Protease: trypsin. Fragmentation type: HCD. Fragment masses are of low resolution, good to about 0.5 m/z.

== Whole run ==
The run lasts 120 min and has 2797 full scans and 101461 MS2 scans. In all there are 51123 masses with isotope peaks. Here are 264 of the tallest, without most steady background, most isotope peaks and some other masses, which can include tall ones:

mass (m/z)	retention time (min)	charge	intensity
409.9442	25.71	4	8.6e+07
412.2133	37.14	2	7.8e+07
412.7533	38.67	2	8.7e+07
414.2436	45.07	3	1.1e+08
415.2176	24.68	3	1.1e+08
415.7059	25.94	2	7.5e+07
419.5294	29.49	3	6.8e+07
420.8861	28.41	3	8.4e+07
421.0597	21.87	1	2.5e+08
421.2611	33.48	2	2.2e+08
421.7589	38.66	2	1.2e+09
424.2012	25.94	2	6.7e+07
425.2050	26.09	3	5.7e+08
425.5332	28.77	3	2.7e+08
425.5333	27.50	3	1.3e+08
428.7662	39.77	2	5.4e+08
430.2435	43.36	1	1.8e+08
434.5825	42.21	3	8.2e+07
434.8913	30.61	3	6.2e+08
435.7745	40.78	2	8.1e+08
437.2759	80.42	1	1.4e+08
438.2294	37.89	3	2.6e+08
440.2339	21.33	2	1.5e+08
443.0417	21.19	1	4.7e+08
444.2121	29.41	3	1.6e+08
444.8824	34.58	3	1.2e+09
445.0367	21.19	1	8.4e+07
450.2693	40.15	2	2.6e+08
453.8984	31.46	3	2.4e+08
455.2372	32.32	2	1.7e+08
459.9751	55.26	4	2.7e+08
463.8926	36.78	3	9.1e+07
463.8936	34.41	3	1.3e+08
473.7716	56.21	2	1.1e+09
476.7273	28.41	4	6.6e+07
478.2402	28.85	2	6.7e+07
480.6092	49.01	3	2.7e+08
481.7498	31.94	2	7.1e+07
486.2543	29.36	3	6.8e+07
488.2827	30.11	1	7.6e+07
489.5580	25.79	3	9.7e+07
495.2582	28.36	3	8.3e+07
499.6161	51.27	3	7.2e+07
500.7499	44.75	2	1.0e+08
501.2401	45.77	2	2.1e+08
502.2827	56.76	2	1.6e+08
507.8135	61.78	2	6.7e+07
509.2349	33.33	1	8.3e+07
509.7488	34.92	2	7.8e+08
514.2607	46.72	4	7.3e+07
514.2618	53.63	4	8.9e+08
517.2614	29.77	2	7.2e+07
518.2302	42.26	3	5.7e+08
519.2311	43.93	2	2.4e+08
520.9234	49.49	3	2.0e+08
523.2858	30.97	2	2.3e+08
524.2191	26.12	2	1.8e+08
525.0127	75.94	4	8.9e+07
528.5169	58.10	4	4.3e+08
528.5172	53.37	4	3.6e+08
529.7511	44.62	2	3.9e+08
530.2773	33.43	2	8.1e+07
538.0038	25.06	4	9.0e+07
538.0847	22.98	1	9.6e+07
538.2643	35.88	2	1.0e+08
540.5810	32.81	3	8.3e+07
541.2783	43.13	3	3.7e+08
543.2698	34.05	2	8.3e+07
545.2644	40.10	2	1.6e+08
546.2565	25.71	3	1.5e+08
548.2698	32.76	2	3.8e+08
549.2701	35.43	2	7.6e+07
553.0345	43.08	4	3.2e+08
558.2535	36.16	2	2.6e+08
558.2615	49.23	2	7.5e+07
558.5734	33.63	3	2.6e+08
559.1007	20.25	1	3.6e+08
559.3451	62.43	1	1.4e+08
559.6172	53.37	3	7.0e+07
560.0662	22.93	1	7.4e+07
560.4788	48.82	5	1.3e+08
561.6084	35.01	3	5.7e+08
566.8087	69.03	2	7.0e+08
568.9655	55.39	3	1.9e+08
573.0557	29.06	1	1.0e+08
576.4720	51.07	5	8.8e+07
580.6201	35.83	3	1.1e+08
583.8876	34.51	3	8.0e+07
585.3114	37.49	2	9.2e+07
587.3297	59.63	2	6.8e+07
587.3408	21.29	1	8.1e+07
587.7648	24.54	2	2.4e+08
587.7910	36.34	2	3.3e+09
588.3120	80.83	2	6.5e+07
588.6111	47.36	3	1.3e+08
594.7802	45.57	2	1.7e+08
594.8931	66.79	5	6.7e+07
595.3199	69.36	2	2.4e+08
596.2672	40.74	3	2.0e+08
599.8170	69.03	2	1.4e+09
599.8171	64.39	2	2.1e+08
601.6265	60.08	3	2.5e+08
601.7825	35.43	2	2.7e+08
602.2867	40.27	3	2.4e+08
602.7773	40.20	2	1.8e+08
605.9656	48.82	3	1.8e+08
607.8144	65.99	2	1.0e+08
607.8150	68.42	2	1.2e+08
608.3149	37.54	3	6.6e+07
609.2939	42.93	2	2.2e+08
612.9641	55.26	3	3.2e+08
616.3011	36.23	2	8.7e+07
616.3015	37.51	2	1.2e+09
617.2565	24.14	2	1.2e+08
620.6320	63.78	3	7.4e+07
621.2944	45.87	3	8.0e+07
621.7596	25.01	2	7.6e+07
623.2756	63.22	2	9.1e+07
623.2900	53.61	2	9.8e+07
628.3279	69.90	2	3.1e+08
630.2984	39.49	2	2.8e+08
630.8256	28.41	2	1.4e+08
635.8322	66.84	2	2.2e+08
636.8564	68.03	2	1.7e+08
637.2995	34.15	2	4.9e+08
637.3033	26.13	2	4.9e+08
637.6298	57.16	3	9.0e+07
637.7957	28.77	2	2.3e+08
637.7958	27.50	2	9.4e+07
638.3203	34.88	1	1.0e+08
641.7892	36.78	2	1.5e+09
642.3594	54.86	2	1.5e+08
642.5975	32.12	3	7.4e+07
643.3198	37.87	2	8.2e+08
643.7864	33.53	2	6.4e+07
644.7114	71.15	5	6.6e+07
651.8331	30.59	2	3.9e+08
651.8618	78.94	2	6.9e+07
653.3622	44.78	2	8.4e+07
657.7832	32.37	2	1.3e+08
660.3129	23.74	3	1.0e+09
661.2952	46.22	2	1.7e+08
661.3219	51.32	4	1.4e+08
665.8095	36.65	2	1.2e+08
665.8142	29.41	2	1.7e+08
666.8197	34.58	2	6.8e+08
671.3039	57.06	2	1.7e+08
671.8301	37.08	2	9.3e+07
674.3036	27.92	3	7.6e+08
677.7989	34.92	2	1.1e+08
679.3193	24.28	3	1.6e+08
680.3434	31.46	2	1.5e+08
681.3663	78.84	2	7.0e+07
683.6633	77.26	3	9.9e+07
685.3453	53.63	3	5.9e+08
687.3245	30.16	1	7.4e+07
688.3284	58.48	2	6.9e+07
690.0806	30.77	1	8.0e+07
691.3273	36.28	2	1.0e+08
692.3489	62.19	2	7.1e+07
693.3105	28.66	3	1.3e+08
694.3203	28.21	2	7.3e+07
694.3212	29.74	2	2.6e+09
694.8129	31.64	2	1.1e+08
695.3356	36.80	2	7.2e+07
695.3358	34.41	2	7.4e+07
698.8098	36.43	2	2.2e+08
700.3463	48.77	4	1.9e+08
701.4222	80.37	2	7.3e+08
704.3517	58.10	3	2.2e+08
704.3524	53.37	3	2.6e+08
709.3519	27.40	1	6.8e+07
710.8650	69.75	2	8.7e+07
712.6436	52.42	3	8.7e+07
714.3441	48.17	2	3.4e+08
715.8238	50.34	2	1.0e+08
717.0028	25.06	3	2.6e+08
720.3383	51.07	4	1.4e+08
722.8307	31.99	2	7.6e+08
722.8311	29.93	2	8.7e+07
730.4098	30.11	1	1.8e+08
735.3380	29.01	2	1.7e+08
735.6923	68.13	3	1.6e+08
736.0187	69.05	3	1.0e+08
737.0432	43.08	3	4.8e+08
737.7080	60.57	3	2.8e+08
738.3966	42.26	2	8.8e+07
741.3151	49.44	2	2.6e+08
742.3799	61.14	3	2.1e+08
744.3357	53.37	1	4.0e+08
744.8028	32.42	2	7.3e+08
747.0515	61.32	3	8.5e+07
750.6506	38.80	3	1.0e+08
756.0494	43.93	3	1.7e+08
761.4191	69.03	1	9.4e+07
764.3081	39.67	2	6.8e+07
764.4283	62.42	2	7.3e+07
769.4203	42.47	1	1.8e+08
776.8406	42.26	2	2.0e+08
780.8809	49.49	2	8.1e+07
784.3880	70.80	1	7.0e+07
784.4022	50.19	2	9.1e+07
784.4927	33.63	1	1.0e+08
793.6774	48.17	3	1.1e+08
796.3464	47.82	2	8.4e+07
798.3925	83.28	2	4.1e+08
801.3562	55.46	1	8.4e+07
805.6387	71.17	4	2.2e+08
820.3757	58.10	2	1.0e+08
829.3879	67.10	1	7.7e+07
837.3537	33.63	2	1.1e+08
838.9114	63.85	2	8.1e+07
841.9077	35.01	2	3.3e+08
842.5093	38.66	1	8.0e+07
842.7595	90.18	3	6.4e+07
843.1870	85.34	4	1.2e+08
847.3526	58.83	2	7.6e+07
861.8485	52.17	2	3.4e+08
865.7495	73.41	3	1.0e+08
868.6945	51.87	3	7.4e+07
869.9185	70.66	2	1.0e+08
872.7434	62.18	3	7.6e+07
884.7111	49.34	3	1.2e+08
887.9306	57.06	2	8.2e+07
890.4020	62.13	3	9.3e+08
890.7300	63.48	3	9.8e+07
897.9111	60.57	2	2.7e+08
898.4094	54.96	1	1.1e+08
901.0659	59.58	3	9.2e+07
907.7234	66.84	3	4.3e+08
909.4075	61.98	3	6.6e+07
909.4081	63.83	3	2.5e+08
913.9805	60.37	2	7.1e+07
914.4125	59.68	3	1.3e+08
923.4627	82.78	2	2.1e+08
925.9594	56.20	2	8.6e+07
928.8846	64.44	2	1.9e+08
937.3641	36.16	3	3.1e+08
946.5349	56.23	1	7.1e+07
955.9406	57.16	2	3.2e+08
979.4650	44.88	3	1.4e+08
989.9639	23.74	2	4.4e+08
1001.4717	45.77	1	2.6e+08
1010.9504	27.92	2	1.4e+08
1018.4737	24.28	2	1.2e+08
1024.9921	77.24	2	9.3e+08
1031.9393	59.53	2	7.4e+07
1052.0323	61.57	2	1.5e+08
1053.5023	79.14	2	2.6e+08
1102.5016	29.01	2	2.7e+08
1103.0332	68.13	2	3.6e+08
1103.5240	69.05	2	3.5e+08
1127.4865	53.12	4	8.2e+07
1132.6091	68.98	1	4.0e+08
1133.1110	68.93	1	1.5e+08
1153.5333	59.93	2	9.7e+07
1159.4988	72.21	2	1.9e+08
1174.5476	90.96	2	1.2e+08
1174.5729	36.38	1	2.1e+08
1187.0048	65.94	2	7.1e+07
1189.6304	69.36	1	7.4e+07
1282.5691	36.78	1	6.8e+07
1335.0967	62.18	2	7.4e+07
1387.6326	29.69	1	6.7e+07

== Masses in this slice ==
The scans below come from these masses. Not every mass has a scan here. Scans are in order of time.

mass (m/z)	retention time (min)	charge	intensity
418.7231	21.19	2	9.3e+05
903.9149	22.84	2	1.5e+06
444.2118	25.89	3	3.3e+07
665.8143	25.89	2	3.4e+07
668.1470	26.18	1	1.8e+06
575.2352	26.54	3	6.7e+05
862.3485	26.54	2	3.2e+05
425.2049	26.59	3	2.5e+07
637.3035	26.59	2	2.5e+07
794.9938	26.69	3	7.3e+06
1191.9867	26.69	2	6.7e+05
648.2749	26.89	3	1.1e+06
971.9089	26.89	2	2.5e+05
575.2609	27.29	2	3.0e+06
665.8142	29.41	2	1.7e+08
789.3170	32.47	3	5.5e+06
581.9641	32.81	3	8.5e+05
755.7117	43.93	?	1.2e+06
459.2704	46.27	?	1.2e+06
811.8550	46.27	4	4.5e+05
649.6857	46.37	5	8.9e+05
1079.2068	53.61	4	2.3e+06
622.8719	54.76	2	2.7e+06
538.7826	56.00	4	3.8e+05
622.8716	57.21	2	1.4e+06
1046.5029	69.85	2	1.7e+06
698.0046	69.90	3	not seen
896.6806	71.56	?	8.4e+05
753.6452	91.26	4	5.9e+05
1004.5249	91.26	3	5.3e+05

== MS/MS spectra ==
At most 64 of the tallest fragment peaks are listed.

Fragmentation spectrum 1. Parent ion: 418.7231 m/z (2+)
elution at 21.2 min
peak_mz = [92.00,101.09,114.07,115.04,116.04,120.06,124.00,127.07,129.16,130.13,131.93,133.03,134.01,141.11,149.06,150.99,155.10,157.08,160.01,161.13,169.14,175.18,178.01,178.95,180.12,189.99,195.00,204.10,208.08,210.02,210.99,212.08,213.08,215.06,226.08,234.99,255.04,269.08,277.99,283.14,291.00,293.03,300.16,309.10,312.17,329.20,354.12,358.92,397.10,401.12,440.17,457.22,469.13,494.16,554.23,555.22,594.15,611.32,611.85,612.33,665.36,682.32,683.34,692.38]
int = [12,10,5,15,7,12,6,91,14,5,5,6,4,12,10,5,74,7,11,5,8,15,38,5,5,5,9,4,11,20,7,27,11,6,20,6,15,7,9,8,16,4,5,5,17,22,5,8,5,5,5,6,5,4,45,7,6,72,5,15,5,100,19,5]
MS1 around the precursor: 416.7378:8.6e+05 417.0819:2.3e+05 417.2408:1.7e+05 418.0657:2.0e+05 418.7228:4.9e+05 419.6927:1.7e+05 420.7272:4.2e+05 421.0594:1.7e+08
Top hit: GPAGPQGPR (fairly confident, 90%)
Fragment matches:
127.07,a2
155.10,b2
157.08,y1-H2O
175.18,y1
208.08,b3-H2O
226.08,b3
283.14,b4
312.17,y3-NH3
329.20,y3
457.22,y4
554.23,y5
555.22,y5 isotope
611.32,y6
665.36,y7-NH3
682.32,y7
683.34,y7 isotope

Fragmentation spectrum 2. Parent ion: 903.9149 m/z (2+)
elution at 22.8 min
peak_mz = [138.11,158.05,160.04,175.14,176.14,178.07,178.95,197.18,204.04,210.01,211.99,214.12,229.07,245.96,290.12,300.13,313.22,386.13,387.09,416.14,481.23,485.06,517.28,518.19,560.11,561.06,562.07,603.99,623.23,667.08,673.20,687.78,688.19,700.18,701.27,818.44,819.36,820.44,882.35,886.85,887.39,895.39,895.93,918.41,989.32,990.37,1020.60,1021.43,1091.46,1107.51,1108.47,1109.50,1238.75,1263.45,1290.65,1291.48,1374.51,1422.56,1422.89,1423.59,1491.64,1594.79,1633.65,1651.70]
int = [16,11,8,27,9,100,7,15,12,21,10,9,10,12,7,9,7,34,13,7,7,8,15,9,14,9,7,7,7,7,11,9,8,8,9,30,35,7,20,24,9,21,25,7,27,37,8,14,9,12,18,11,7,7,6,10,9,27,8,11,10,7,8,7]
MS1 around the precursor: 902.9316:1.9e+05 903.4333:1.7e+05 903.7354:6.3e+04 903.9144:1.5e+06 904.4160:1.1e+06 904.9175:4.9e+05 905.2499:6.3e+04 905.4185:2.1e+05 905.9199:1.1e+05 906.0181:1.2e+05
Top hit: GRGDGQESSDTAETVAAR (confident, 99%)
Fragment matches:
158.05,y1-NH3
175.14,y1
197.18,b2-NH3
214.12,b2
229.07,y2-NH3
300.13,y3-NH3
386.13,b4
387.09,b4 isotope
416.14,y4
517.28,y5
700.18,b7
818.44,y8
989.32,b10
1020.60,y10
1107.51,y11
1290.65,b13
1374.51,b14-NH3

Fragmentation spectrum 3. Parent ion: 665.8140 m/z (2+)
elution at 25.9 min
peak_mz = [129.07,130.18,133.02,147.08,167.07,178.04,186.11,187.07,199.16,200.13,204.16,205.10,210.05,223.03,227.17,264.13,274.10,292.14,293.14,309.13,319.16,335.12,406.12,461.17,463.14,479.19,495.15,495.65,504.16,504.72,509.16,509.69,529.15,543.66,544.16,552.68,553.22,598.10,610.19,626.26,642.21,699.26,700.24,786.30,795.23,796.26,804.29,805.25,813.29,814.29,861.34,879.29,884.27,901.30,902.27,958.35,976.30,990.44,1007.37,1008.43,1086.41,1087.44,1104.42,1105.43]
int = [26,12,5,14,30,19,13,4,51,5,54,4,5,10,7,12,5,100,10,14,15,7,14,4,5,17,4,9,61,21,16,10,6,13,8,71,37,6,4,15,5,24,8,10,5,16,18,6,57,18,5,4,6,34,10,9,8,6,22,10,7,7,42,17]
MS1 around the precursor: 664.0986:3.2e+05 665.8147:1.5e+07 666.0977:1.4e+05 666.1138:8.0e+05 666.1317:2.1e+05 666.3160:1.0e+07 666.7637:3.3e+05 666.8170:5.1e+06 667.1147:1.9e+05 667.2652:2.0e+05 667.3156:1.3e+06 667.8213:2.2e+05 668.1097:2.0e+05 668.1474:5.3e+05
Top hit: LIPH(cam)NGYC(cam)DGK (fairly confident, 90%)
Fragment matches:
129.07,y1-H2O
147.08,y1
186.11,y2-H2O
199.16,a2
204.16,y2
227.17,b2
319.16,y3
461.17,y4-H2O
479.19,y4
495.15,y8-H2O^2+
504.16,y8^2+
543.66,y9-H2O^2+
552.68,y9^2+
642.21,y5
699.26,y6
700.24,y6 isotope
795.23,y7-H2O
796.26,y7-NH3
813.29,y7
814.29,y7 isotope
990.44,y8-NH3
1007.37,y8
1008.43,y8 isotope
1086.41,y9-H2O
1087.44,y9-NH3
1104.42,y9
1105.43,y9 isotope

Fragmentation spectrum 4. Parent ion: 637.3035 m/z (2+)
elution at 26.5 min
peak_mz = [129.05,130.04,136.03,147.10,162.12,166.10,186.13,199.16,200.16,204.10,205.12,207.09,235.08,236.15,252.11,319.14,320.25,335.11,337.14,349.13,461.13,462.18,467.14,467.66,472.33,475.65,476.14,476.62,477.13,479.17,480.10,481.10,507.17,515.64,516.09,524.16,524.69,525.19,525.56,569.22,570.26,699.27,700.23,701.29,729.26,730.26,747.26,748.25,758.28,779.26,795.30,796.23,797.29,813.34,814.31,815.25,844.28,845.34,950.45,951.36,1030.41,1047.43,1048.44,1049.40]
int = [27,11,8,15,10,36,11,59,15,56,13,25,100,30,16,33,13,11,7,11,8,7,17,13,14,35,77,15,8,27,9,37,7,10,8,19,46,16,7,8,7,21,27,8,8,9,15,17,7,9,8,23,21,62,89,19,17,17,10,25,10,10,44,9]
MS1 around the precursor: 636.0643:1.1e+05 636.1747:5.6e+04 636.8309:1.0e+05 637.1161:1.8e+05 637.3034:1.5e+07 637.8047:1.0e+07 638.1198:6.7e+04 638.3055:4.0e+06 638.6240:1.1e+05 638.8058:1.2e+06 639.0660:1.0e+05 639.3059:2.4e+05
Compared with scan 3, the neutral mass is about 57.02 Da lighter. The peaks in common include that scan's y1, y2, y3, y4, y6 and y7. Moved by the same mass, divided by the ion's charge: that scan's y8 to 950.45, y8^2+ to 476.14, y9 to 1047.43.
Top hit: LIPHNGYC(cam)DGK (confident, 99%)
Fragment matches:
129.05,y1-H2O
136.03,Imm-Y
147.10,y1
186.13,y2-H2O
199.16,a2
204.10,y2
319.14,y3
476.14,y8^2+
479.17,y4
480.10,y4 isotope
524.69,y9^2+
699.27,y6
795.30,b7 or y7-H2O
796.23,y7-NH3
813.34,y7
950.45,y8
1030.41,y9-NH3
1047.43,y9

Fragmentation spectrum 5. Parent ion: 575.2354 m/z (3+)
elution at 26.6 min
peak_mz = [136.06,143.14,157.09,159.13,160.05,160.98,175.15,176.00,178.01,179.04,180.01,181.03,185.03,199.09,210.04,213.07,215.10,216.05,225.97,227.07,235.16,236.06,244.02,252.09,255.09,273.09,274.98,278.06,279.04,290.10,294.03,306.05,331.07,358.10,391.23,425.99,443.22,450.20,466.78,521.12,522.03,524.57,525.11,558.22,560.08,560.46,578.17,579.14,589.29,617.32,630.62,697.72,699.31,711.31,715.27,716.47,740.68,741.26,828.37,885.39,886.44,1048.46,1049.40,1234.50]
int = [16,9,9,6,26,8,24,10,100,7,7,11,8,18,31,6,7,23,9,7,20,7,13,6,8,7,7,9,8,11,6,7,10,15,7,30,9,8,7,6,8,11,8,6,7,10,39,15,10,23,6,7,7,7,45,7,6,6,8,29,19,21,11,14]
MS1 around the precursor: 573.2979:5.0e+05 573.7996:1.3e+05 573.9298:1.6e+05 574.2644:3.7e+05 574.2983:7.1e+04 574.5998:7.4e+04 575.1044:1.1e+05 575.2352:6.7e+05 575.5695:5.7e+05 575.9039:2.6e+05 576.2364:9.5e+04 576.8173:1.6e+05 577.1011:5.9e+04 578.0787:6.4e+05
Top hit: NESC(cam)GGAYGLHGAC(cam)DR (confident, 99%)
Fragment matches:
136.06,Imm-Y
157.09,y1-H2O
175.15,y1
216.05,a2
225.97,b2-H2O or y3^2+
244.02,b2
273.09,y2-NH3
290.10,y2
331.07,b3
358.10,y6^2+
443.22,y8^2+
450.20,y3
521.12,y4
524.57,y9^2+
560.46,y10^2+
578.17,y5
579.14,y5 isotope
617.32,y12^2+
697.72,y13^2+
715.27,y6
741.26,y14^2+
828.37,y7
885.39,y8
886.44,y8 isotope
1048.46,y9
1049.40,y9 isotope

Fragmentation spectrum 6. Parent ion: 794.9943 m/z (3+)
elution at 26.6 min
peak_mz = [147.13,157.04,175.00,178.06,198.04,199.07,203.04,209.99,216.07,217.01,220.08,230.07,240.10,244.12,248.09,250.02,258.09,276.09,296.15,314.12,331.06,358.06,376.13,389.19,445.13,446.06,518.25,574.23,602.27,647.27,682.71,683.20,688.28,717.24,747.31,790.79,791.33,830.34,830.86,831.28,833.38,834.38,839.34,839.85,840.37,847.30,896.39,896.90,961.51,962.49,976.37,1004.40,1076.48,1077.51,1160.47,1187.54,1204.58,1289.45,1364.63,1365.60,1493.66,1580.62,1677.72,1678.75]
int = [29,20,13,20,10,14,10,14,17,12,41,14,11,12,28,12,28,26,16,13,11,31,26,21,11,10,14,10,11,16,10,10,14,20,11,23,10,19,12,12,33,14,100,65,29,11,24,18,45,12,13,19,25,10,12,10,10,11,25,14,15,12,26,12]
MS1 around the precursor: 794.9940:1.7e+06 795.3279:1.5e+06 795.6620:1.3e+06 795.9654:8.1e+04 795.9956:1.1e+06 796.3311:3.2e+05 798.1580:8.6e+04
Top hit: C(cam)SQSENPSEC(cam)QDKGEEELEK (confident, 99%)
Fragment matches:
147.13,y1
220.08,a2
230.07,b2-H2O
248.09,b2
258.09,y2-H2O
276.09,y2
358.06,b3-H2O
376.13,b3
389.19,y3
445.13,b4-H2O
518.25,y4
574.23,b5-H2O
647.27,y5
683.20,y11^2+
688.28,b6-H2O
747.31,y12^2+
790.79,y13^2+
830.34,y14-H2O^2+
833.38,y7
834.38,y7 isotope
839.34,y14^2+
896.39,y15^2+
961.51,y8
962.49,y8 isotope
1004.40,y17^2+
1076.48,y9
1077.51,y9 isotope
1187.54,y10-NH3
1204.58,y10
1289.45,b11-H2O
1364.63,y11
1365.60,y11 isotope
1493.66,y12
1580.62,y13
1677.72,y14
1678.75,y14 isotope

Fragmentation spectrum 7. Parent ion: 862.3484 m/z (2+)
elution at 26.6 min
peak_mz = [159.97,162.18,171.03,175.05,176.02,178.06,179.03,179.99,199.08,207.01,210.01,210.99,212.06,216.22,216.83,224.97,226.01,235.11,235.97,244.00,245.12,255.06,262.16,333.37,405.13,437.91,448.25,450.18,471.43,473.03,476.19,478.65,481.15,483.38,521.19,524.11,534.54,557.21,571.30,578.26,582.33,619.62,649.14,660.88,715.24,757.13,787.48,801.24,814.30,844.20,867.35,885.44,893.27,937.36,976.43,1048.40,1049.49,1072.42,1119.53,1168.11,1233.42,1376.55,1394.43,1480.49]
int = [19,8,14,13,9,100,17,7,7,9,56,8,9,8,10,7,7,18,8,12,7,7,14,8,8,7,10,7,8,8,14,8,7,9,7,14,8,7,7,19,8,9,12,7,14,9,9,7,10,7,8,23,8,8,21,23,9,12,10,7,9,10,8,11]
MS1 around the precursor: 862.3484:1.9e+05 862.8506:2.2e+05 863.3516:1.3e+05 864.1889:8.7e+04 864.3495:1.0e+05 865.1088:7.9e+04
Same neutral mass as scan 5, at another charge and at about the same time. Shared peaks include scan 5's b2, y1, y3, y4, y5, y6, y8 and y9.
Top hit: NESC(cam)GGAYGLHGAC(cam)DR (confident, 99%)
Fragment matches:
175.05,y1
216.22,a2
244.00,b2
450.18,y3
473.03,b4-H2O
521.19,y4
578.26,y5
715.24,y6
867.35,y8-H2O
885.44,y8
1048.40,y9
1049.49,y9 isotope
1119.53,y10
1233.42,y12
1376.55,y13-NH3
1480.49,y14

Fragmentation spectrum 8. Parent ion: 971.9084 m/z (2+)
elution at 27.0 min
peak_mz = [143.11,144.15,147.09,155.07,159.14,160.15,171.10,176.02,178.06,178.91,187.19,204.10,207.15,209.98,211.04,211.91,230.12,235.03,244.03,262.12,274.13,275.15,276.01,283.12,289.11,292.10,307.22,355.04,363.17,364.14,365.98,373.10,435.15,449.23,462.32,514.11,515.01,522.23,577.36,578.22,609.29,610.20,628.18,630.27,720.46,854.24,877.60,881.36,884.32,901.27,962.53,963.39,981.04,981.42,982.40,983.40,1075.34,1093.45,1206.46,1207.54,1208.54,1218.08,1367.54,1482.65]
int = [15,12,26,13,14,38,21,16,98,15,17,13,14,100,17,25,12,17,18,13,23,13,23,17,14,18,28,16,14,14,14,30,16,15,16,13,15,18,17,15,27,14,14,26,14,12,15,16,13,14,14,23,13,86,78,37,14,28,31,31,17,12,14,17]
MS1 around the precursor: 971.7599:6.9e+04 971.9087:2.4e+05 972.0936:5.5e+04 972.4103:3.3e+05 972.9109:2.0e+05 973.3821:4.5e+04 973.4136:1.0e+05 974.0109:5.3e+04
Top hit: KYAVDC(cam)PQPC(cam)DSSQC(cam)K (confident, 99%)
Fragment matches:
147.09,y1
274.13,b2-H2O
289.11,y2-H2O
292.10,b2
307.22,y2
363.17,b3
435.15,y3
462.32,b4
522.23,y4
577.36,b5
609.29,y5
610.20,y5 isotope
884.32,y7
962.53,b8
981.42,y8
1206.46,y10

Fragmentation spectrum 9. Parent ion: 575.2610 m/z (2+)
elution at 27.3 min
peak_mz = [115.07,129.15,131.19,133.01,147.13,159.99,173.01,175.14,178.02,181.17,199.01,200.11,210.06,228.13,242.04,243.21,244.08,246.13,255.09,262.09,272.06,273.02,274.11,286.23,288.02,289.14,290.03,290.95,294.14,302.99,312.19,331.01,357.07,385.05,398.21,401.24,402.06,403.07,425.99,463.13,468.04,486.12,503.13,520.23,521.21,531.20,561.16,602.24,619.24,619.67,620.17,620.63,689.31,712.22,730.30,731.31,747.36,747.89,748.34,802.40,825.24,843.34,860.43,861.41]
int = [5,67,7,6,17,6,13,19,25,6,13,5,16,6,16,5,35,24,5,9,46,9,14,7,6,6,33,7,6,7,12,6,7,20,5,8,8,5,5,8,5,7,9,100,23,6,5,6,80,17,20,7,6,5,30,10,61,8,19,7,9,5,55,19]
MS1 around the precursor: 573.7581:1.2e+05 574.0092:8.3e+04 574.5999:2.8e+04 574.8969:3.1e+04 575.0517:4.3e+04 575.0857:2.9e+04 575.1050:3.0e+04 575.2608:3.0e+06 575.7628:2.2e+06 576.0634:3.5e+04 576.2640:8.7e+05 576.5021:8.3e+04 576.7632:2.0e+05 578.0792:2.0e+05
Top hit: EC(cam)LQVGC(cam)QR (confident, 99%)
Fragment matches:
175.14,y1
262.09,a2
272.06,b2-H2O
286.23,y2-NH3
290.03,b2
385.05,b3-H2O
463.13,y3
503.13,y4-NH3 or a4
520.23,y4
521.21,y4 isotope
531.20,b4
619.24,y5
730.30,y6-NH3
731.31,y6-NH3 isotope
747.36,y6
843.34,y7-NH3
860.43,y7
861.41,y7 isotope

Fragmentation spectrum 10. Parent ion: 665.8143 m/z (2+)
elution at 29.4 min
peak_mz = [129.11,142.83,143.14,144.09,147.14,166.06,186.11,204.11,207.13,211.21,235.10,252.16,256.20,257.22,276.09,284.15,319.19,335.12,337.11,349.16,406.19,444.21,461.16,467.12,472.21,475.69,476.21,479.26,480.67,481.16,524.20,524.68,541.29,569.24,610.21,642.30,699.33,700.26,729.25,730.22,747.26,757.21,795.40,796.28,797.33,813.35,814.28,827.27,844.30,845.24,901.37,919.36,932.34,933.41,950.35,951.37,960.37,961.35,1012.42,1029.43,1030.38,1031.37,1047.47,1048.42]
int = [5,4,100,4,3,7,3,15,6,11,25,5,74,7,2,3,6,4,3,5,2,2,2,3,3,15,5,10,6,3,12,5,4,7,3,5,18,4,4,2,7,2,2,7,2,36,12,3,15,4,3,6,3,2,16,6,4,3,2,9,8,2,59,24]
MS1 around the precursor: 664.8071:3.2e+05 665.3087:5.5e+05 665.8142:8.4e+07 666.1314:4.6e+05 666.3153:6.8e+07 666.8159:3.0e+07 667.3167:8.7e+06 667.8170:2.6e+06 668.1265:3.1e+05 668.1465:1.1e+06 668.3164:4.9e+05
Same precursor as scan 3, but 4 min later. A modification may sit on another residue here, which would move the fragments between the two sites. Recurring here: that scan's y1, y2, y3, y4, y5, y6 and y7.
Top hit: (cam)-LIPHNGYC(cam)DGK (leaning, 70%)
Fragment matches:
129.11,y1-H2O
143.14,a1
147.14,y1
186.11,y2-H2O
204.11,y2
256.20,a2
284.15,b2
319.19,y3
461.16,y4-H2O
475.69,y8^2+
479.26,y4
524.20,y9^2+
642.30,y5
699.33,y6
700.26,y6 isotope
795.40,y7-H2O
796.28,y7-NH3
797.33,y7-NH3 isotope
813.35,y7
814.28,y7 isotope
932.34,y8-H2O
950.35,y8
951.37,y8 isotope
1012.42,b8
1029.43,y9-H2O
1047.47,y9
1048.42,y9 isotope

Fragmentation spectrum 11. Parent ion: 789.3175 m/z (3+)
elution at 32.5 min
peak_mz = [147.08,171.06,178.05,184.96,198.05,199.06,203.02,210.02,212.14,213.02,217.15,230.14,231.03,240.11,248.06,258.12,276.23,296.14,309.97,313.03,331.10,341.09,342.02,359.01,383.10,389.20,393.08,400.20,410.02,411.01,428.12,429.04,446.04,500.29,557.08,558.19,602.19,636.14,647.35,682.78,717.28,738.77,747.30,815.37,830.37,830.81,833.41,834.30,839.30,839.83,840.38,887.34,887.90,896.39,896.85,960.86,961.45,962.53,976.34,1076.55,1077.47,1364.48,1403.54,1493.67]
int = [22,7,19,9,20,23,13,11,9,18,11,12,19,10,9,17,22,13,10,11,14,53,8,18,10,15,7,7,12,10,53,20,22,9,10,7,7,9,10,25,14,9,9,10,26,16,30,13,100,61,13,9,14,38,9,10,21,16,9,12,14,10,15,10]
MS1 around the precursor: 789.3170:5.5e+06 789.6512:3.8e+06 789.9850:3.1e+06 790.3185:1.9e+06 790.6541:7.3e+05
Compared with scan 6, this peptide measures about 17.03 Da lighter. The peaks in common include scan 6's y8, y9, y11, y11^2+, y12, y12^2+, y14^2+ and y15^2+. Moved by the same mass: scan 6's b2 to 231.03, b3 to 359.01.
Top hit: C(pyrocam)SQSENPSEC(cam)QDKGEEELEK (leaning, 75%)
Fragment matches:
147.08,y1
171.06,b3-H2O^2+
203.02,a2
213.02,b2-H2O
231.03,b2
258.12,y2-H2O
276.23,y2
331.10,a3
341.09,b3-H2O
359.01,b3
389.20,y3
428.12,b4-H2O
446.04,b4
500.29,y4-H2O
557.08,b5-H2O
647.35,y5
682.78,y11^2+
747.30,y12^2+
815.37,y7-H2O
830.37,y14-H2O^2+
833.41,y7
834.30,y7 isotope
839.30,y14^2+
887.34,y15-H2O^2+
896.39,y15^2+
960.86,y16^2+
961.45,y8
1076.55,y9
1364.48,y11
1493.67,y12

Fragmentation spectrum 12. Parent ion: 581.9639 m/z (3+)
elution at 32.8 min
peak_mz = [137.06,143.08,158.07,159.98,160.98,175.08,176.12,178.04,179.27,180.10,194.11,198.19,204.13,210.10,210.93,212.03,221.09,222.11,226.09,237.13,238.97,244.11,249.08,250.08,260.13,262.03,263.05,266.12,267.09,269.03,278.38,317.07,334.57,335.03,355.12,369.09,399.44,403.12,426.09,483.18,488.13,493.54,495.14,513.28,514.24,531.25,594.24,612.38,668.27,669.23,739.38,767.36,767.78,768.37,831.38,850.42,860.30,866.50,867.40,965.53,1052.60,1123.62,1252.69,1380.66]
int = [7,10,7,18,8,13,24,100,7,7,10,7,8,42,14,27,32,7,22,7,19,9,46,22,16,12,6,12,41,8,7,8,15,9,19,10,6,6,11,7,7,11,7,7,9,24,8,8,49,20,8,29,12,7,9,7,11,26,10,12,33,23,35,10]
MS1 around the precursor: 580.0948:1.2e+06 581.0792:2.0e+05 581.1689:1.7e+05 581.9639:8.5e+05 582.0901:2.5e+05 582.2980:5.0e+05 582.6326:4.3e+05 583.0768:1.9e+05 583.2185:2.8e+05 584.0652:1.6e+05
Top hit: EHPQEASVVVHQVER (confident, 99%)
Fragment matches:
158.07,y1-NH3
175.08,y1
249.08,b2-H2O
266.12,y4^2+
267.09,b2
334.57,y5^2+
403.12,y3
483.18,y8^2+
493.54,y13^3+
513.28,y4-H2O
514.24,y4-NH3
531.25,y4
668.27,y5
669.23,y5 isotope
739.38,y13^2+
767.36,y6
866.50,y7
867.40,y7 isotope
965.53,y8
1052.60,y9
1123.62,y10
1252.69,y11
1380.66,y12

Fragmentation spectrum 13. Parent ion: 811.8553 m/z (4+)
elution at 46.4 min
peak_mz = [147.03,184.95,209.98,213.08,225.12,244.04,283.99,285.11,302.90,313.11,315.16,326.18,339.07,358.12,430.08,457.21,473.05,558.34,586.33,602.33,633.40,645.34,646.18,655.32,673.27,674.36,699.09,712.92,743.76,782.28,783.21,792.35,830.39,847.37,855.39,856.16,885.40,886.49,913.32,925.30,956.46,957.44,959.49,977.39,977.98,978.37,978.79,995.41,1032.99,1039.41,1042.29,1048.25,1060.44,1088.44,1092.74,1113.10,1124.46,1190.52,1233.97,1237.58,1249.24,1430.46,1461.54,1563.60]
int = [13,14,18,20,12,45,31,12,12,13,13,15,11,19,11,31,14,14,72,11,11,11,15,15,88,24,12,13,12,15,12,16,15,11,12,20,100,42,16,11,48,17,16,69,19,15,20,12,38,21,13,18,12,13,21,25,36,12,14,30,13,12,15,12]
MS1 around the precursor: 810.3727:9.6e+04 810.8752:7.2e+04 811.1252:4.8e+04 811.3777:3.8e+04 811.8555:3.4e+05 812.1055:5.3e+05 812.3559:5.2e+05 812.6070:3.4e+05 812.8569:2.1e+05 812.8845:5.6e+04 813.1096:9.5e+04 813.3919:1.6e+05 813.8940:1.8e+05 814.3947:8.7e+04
Top hit: RSNVESPDATEEDFTSHIESEEM(cam)HDAPK (doubtful, 15%); alternatively RSNVESPDATEEDFTSHIESEEMH(cam)DAPK (doubtful, 10%); alternatively RSNVESPDATEEDFTSHIESE(cam)EMHDAPK (doubtful, 5%); alternatively RSNVESPDATEEDFTSHIESEE(cam)MHDAPK (doubtful, 5%)
These differ only in where the modification sits.
Fragment matches (top candidate):
147.03,y1
244.04,y2 or b2
283.99,y5^2+
315.16,y3
358.12,b3
430.08,y4
457.21,b4
586.33,b5
655.32,b6-H2O
673.27,b6
674.36,b6 isotope
885.40,b8
886.49,b8 isotope
956.46,b9
957.44,b9 isotope
977.39,b25^3+
1039.41,b10-H2O
1430.46,b13
1461.54,y12-H2O

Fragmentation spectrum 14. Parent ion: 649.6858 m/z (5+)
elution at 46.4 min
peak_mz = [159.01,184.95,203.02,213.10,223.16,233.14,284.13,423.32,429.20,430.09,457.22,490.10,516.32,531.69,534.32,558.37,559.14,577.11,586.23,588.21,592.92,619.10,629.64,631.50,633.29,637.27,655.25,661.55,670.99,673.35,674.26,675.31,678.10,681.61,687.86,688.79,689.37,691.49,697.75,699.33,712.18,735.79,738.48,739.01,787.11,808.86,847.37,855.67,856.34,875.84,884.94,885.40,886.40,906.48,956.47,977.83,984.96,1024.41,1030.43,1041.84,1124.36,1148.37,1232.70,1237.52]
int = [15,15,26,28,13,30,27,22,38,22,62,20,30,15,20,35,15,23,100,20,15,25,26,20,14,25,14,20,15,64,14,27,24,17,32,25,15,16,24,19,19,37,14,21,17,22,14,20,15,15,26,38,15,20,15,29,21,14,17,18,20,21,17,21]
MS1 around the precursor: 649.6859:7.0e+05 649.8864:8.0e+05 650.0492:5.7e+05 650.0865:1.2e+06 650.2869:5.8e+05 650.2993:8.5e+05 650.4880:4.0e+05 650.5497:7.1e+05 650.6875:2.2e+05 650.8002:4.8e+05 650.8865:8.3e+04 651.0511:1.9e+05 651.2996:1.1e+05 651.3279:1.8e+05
Top hit: RSNVESPDATEEDFTSHIESEEM(cam)HDAPK (doubtful, 20%); alternatively RSNVESPDATEEDFTSHIESEEMH(cam)DAPK (doubtful, 10%); alternatively RSNVESPDATEEDFTSHIESE(cam)EMHDAPK (doubtful, 10%); alternatively RSNVESPDATEEDFTSHIESEE(cam)MHDAPK (doubtful, 10%)
These differ only in where the modification sits.
Fragment matches (top candidate):
284.13,y5^2+
429.20,a4
457.22,b4
586.23,b5
655.25,b6-H2O
673.35,b6
674.26,b6 isotope
885.40,b8
886.40,b8 isotope
956.47,b9 or y16-H2O^2+
1030.43,y17^2+ or y27^3+

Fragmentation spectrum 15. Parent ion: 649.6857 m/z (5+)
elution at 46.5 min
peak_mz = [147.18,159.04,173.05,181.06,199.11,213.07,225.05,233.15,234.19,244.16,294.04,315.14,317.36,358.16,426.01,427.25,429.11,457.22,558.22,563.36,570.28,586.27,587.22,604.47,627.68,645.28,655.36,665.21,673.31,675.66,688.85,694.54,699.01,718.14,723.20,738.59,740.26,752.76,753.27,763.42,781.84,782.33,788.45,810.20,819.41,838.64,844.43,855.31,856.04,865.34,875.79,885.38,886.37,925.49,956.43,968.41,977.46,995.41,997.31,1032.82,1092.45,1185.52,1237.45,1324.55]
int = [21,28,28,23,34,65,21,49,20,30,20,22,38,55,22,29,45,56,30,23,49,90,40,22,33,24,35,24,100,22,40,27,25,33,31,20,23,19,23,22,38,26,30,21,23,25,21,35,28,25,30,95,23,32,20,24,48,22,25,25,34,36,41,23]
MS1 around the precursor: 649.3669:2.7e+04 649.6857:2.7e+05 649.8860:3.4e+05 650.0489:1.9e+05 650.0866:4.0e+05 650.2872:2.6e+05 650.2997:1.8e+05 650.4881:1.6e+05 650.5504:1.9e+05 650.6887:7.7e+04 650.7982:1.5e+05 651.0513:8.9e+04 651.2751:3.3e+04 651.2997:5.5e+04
Top hit: RSNVESPDATEEDFTSHIESEEM(cam)HDAPK (doubtful, 25%); alternatively RSNVESPDATEEDFTSHIESEEMH(cam)DAPK (doubtful, 20%); alternatively RSNVESPDATEEDFTSHIESE(cam)EMHDAPK (doubtful, 5%); alternatively RSNVESPDATEEDFTSHIESEEMHD(cam)APK (doubtful, 5%)
These differ only in where the modification sits.
Fragment matches (top candidate):
147.18,y1
244.16,y2 or b2
315.14,y3
358.16,b3
457.22,b4
586.27,b5
587.22,b5 isotope
645.28,a6
673.31,b6
740.26,y12^2+
753.27,b7-NH3
885.38,b8
886.37,b8 isotope
956.43,b9
977.46,b25^3+
1324.55,y11-H2O

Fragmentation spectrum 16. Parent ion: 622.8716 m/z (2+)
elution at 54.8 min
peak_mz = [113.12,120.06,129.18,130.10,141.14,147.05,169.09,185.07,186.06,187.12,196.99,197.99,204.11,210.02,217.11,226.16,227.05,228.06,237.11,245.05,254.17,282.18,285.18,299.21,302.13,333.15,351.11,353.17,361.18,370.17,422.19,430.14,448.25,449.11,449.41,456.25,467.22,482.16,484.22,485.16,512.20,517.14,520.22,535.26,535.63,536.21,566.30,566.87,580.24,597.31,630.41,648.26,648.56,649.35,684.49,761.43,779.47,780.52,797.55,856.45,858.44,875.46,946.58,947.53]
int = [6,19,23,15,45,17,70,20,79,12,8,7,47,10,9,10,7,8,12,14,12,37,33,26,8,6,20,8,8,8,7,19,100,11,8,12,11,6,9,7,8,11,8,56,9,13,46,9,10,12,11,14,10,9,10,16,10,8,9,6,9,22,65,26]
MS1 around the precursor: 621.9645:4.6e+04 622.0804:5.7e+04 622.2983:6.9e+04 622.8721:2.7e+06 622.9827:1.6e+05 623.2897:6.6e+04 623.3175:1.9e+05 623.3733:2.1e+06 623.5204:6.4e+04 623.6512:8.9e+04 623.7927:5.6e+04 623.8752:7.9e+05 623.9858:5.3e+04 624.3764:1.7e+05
Top hit: IK(cam)ANLLSPFGK (leaning, 75%); alternatively (cam)-IKANLLSPFGK (doubtful, 15%)
These differ only in where the modification sits.
Fragment matches (top candidate):
120.06,Imm-F
147.05,y1
186.06,y2-H2O
204.11,y2
282.18,b2-NH3
299.21,b2
333.15,y3-H2O
351.11,y3
353.17,b3-NH3
370.17,b3
430.14,y4-H2O
448.25,y4
449.11,y4 isotope
456.25,a4
467.22,b4-NH3
484.22,b4
535.26,y5
566.30,y10^2+
580.24,b5-NH3
597.31,b5
648.26,y6
761.43,y7
779.47,b7-H2O
797.55,b7
858.44,y8-NH3
875.46,y8
946.58,y9
947.53,y9 isotope

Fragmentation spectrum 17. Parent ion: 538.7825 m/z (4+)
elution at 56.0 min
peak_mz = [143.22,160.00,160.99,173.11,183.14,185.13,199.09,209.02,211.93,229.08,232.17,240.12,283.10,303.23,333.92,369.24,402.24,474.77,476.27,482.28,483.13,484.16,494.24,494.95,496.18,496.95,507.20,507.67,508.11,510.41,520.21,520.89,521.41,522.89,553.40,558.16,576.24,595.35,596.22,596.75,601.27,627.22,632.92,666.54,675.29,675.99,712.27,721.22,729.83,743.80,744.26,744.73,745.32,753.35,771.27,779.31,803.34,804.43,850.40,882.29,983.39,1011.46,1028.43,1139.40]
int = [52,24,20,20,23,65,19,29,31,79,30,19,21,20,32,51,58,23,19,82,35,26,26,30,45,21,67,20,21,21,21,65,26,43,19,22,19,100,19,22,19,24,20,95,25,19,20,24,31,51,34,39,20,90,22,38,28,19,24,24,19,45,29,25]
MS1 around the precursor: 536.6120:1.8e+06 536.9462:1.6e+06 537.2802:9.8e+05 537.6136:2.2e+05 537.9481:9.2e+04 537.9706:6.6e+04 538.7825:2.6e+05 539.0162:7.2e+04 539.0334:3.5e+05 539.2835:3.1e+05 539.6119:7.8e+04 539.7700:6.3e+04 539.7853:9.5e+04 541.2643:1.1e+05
Top hit: C(pyrocam)LPRQDEEKPLHALLHGR (leaning, 70%)
Fragment matches:
185.13,y3^2+
229.08,a2
232.17,y2
333.92,y6^2+
369.24,y3
402.24,y7^2+
482.28,y4
483.13,y4 isotope
507.20,y9^2+
510.41,b4
520.21,b13^3+
595.35,y5
596.22,y5 isotope
632.92,y16^3+
666.54,y6 or b11-H2O^2+
675.29,b11^2+
743.80,b12^2+
753.35,b6
779.31,b13^2+
803.34,y7
804.43,y7 isotope
882.29,b7
1011.46,b8
1139.40,b9

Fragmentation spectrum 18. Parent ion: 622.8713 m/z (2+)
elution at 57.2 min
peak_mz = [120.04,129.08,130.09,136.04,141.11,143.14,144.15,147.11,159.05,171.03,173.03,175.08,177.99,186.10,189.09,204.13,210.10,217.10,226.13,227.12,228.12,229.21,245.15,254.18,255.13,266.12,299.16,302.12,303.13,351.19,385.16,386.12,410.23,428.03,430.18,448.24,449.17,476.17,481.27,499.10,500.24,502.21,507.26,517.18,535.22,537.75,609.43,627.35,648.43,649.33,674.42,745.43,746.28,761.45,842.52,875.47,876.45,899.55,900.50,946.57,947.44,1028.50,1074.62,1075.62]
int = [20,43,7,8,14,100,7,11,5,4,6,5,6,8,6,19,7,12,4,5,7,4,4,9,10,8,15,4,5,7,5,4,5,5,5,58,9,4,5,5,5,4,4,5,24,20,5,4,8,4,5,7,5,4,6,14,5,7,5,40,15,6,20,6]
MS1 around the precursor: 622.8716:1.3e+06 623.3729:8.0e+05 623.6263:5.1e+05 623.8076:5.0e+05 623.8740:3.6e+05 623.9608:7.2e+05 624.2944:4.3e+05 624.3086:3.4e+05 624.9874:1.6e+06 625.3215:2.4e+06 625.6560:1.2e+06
Top hit: (cam)-IKANLLSPFGK (fairly confident, 85%)
Fragment matches:
120.04,Imm-F
129.08,y1-H2O
143.14,a1
147.11,y1
171.03,b1
186.10,y2-H2O
204.13,y2
299.16,b2
351.19,y3
448.24,y4
449.17,y4 isotope
517.18,y5-H2O
535.22,y5
537.75,y10^2+
648.43,y6
649.33,y6 isotope
761.45,y7
875.47,y8
946.57,y9
947.44,y9 isotope
1074.62,y10
1075.62,y10 isotope

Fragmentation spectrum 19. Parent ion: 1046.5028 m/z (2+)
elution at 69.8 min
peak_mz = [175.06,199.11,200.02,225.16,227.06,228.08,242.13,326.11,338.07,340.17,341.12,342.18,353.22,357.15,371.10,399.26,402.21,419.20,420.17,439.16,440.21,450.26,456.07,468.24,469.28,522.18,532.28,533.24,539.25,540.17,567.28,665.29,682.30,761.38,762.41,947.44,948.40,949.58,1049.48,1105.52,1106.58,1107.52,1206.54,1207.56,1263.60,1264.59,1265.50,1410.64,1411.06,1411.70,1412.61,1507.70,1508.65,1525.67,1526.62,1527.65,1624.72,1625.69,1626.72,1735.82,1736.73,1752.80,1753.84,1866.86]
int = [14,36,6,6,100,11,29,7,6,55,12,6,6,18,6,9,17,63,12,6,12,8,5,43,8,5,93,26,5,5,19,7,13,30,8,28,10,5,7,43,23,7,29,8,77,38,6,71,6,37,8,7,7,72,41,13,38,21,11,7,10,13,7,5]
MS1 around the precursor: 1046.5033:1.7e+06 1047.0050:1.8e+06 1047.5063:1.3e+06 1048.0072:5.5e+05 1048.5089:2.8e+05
Top hit: PELQVDFGTGTGEGGDIPFR (confident, 99%)
Fragment matches:
175.06,y1
199.11,a2
227.06,b2
340.17,b3
402.21,y3-NH3
419.20,y3
420.17,y3 isotope
440.21,a4
450.26,b4-H2O
468.24,b4
469.28,b4 isotope
532.28,y4
533.24,y4 isotope
539.25,a5
567.28,b5
665.29,b6-NH3
682.30,b6
761.38,y7
762.41,y7 isotope
947.44,y9
948.40,y9 isotope
1105.52,y11
1106.58,y11 isotope
1206.54,y12
1207.56,y12 isotope
1263.60,y13
1264.59,y13 isotope
1410.64,y14
1507.70,y15-H2O
1508.65,y15-NH3
1525.67,y15
1526.62,y15 isotope
1624.72,y16
1625.69,y16 isotope
1735.82,y17-NH3
1752.80,y17

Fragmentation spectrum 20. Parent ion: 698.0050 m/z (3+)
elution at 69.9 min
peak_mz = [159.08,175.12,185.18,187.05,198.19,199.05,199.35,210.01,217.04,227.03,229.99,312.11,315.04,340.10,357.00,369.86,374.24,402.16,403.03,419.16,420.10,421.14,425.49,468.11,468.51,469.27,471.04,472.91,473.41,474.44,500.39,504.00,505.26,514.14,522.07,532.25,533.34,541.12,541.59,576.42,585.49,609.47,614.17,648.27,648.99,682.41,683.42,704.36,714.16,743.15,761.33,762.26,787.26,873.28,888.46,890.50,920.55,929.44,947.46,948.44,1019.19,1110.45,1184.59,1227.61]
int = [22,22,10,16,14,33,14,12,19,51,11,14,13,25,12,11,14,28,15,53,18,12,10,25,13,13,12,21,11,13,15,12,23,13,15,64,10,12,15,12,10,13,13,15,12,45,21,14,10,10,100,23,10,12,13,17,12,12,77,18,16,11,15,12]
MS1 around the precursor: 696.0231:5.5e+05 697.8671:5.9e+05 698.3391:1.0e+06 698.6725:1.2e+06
The same neutral mass as scan 19, at another charge and at about the same time. Shared peaks include that scan's b3, b4, b6, y1, y3, y4, y7 and y9.
Top hit: PELQVDFGTGTGEGGDIPFR (confident, 99%)
Fragment matches:
175.12,y1
199.05,a2
227.03,b2
312.11,a3
340.10,b3
402.16,y3-NH3
419.16,y3
420.10,y3 isotope
468.11,b4
532.25,y4
533.34,y4 isotope
682.41,b6
683.42,b6 isotope
704.36,y6
761.33,y7
762.26,y7 isotope
890.50,y8
929.44,y9-H2O
947.46,y9
948.44,y9 isotope

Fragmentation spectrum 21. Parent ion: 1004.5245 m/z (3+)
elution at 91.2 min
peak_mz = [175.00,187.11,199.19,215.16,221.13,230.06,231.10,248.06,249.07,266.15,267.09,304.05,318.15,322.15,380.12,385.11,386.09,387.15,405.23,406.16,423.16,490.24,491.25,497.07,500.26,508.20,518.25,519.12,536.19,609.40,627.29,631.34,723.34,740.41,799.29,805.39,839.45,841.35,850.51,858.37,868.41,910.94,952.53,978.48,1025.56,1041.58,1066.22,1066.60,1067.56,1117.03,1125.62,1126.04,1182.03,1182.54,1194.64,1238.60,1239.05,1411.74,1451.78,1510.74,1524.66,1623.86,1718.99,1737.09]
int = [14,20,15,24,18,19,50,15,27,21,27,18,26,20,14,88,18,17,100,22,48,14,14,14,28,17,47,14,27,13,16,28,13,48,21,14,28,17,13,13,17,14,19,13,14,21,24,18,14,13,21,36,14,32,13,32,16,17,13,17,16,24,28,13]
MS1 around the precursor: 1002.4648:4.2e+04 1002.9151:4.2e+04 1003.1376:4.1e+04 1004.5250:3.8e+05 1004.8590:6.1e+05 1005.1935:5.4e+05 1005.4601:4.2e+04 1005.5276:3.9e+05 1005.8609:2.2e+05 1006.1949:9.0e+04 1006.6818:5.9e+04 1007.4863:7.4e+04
Top hit: SSFTILLSNTETHEEKEILVLLEHQT (confident, 99%)
Fragment matches:
175.00,b2
230.06,y2-H2O
231.10,y2-NH3
248.06,y2
304.05,b3-H2O
322.15,b3
385.11,y3
386.09,y3 isotope
405.23,b4-H2O
406.16,b4-H2O isotope
423.16,b4
508.20,a5
518.25,b5-H2O
519.12,b5-H2O isotope
536.19,b5
627.29,y5
631.34,b6-H2O
723.34,y6-NH3
740.41,y6
839.45,y7
850.51,y14-H2O^2+
952.53,y8
1126.04,y19^2+
1182.54,y20^2+
1194.64,y10
1238.60,y21^2+
1451.78,y12

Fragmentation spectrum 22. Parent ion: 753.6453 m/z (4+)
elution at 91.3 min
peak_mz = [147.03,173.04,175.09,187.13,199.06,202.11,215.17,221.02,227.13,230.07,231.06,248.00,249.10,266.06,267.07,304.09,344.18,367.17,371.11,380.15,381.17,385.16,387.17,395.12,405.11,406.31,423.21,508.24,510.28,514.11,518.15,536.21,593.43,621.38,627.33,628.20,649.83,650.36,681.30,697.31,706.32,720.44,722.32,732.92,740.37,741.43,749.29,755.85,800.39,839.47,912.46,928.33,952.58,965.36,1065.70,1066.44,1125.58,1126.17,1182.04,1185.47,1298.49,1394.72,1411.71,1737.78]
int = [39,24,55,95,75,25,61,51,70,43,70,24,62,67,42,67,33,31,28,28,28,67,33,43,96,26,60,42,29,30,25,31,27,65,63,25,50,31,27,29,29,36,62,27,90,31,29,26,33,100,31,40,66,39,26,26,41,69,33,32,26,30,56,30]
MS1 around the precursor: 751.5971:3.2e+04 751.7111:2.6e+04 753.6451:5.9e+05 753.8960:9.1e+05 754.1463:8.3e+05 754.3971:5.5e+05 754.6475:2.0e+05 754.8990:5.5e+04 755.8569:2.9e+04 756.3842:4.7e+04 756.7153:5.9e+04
The same neutral mass as scan 21, in a different charge state and at about the same time. The peaks in common include that scan's b5, y2, y3, y5, y6, y7, y8 and y19^2+.
Top hit: SSFTILLSNTETHEEKEILVLLEHQT (confident, 99%)
Fragment matches:
147.03,a2
175.09,b2
248.00,y2
371.11,y6^2+
385.16,y3
423.21,b4
514.11,y4
536.21,b5
627.33,y5
628.20,y5 isotope
740.37,y6
741.43,y6 isotope
749.29,parent-H2O^4+
839.47,y7
952.58,y8
1065.70,y9
1125.58,y19^2+
1182.04,y20^2+

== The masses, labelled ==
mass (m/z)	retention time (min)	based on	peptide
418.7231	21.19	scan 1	GPAGPQGPR
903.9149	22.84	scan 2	GRGDGQESSDTAETVAAR
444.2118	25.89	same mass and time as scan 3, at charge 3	LIPH(cam)NGYC(cam)DGK
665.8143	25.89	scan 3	LIPH(cam)NGYC(cam)DGK
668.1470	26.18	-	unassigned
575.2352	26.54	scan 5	NESC(cam)GGAYGLHGAC(cam)DR
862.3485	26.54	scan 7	NESC(cam)GGAYGLHGAC(cam)DR
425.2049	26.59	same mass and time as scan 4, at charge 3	LIPHNGYC(cam)DGK
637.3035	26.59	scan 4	LIPHNGYC(cam)DGK
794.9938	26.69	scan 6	C(cam)SQSENPSEC(cam)QDKGEEELEK
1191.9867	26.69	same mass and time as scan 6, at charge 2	C(cam)SQSENPSEC(cam)QDKGEEELEK
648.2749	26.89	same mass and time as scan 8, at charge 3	KYAVDC(cam)PQPC(cam)DSSQC(cam)K
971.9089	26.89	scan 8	KYAVDC(cam)PQPC(cam)DSSQC(cam)K
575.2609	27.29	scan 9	EC(cam)LQVGC(cam)QR
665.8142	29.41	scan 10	(cam)-LIPHNGYC(cam)DGK (uncertain)
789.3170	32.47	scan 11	C(pyrocam)SQSENPSEC(cam)QDKGEEELEK (uncertain)
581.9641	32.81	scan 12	EHPQEASVVVHQVER
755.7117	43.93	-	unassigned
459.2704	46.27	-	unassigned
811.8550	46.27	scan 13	RSNVESPDATEEDFTSHIESEEM(cam)HDAPK (only a guess)
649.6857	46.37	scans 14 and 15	RSNVESPDATEEDFTSHIESEEM(cam)HDAPK (only a guess)
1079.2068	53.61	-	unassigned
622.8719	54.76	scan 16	IK(cam)ANLLSPFGK (site uncertain)
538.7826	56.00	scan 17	C(pyrocam)LPRQDEEKPLHALLHGR (uncertain)
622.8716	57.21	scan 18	(cam)-IKANLLSPFGK
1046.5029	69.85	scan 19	PELQVDFGTGTGEGGDIPFR
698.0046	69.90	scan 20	PELQVDFGTGTGEGGDIPFR
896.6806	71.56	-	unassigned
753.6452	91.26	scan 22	SSFTILLSNTETHEEKEILVLLEHQT
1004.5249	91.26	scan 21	SSFTILLSNTETHEEKEILVLLEHQT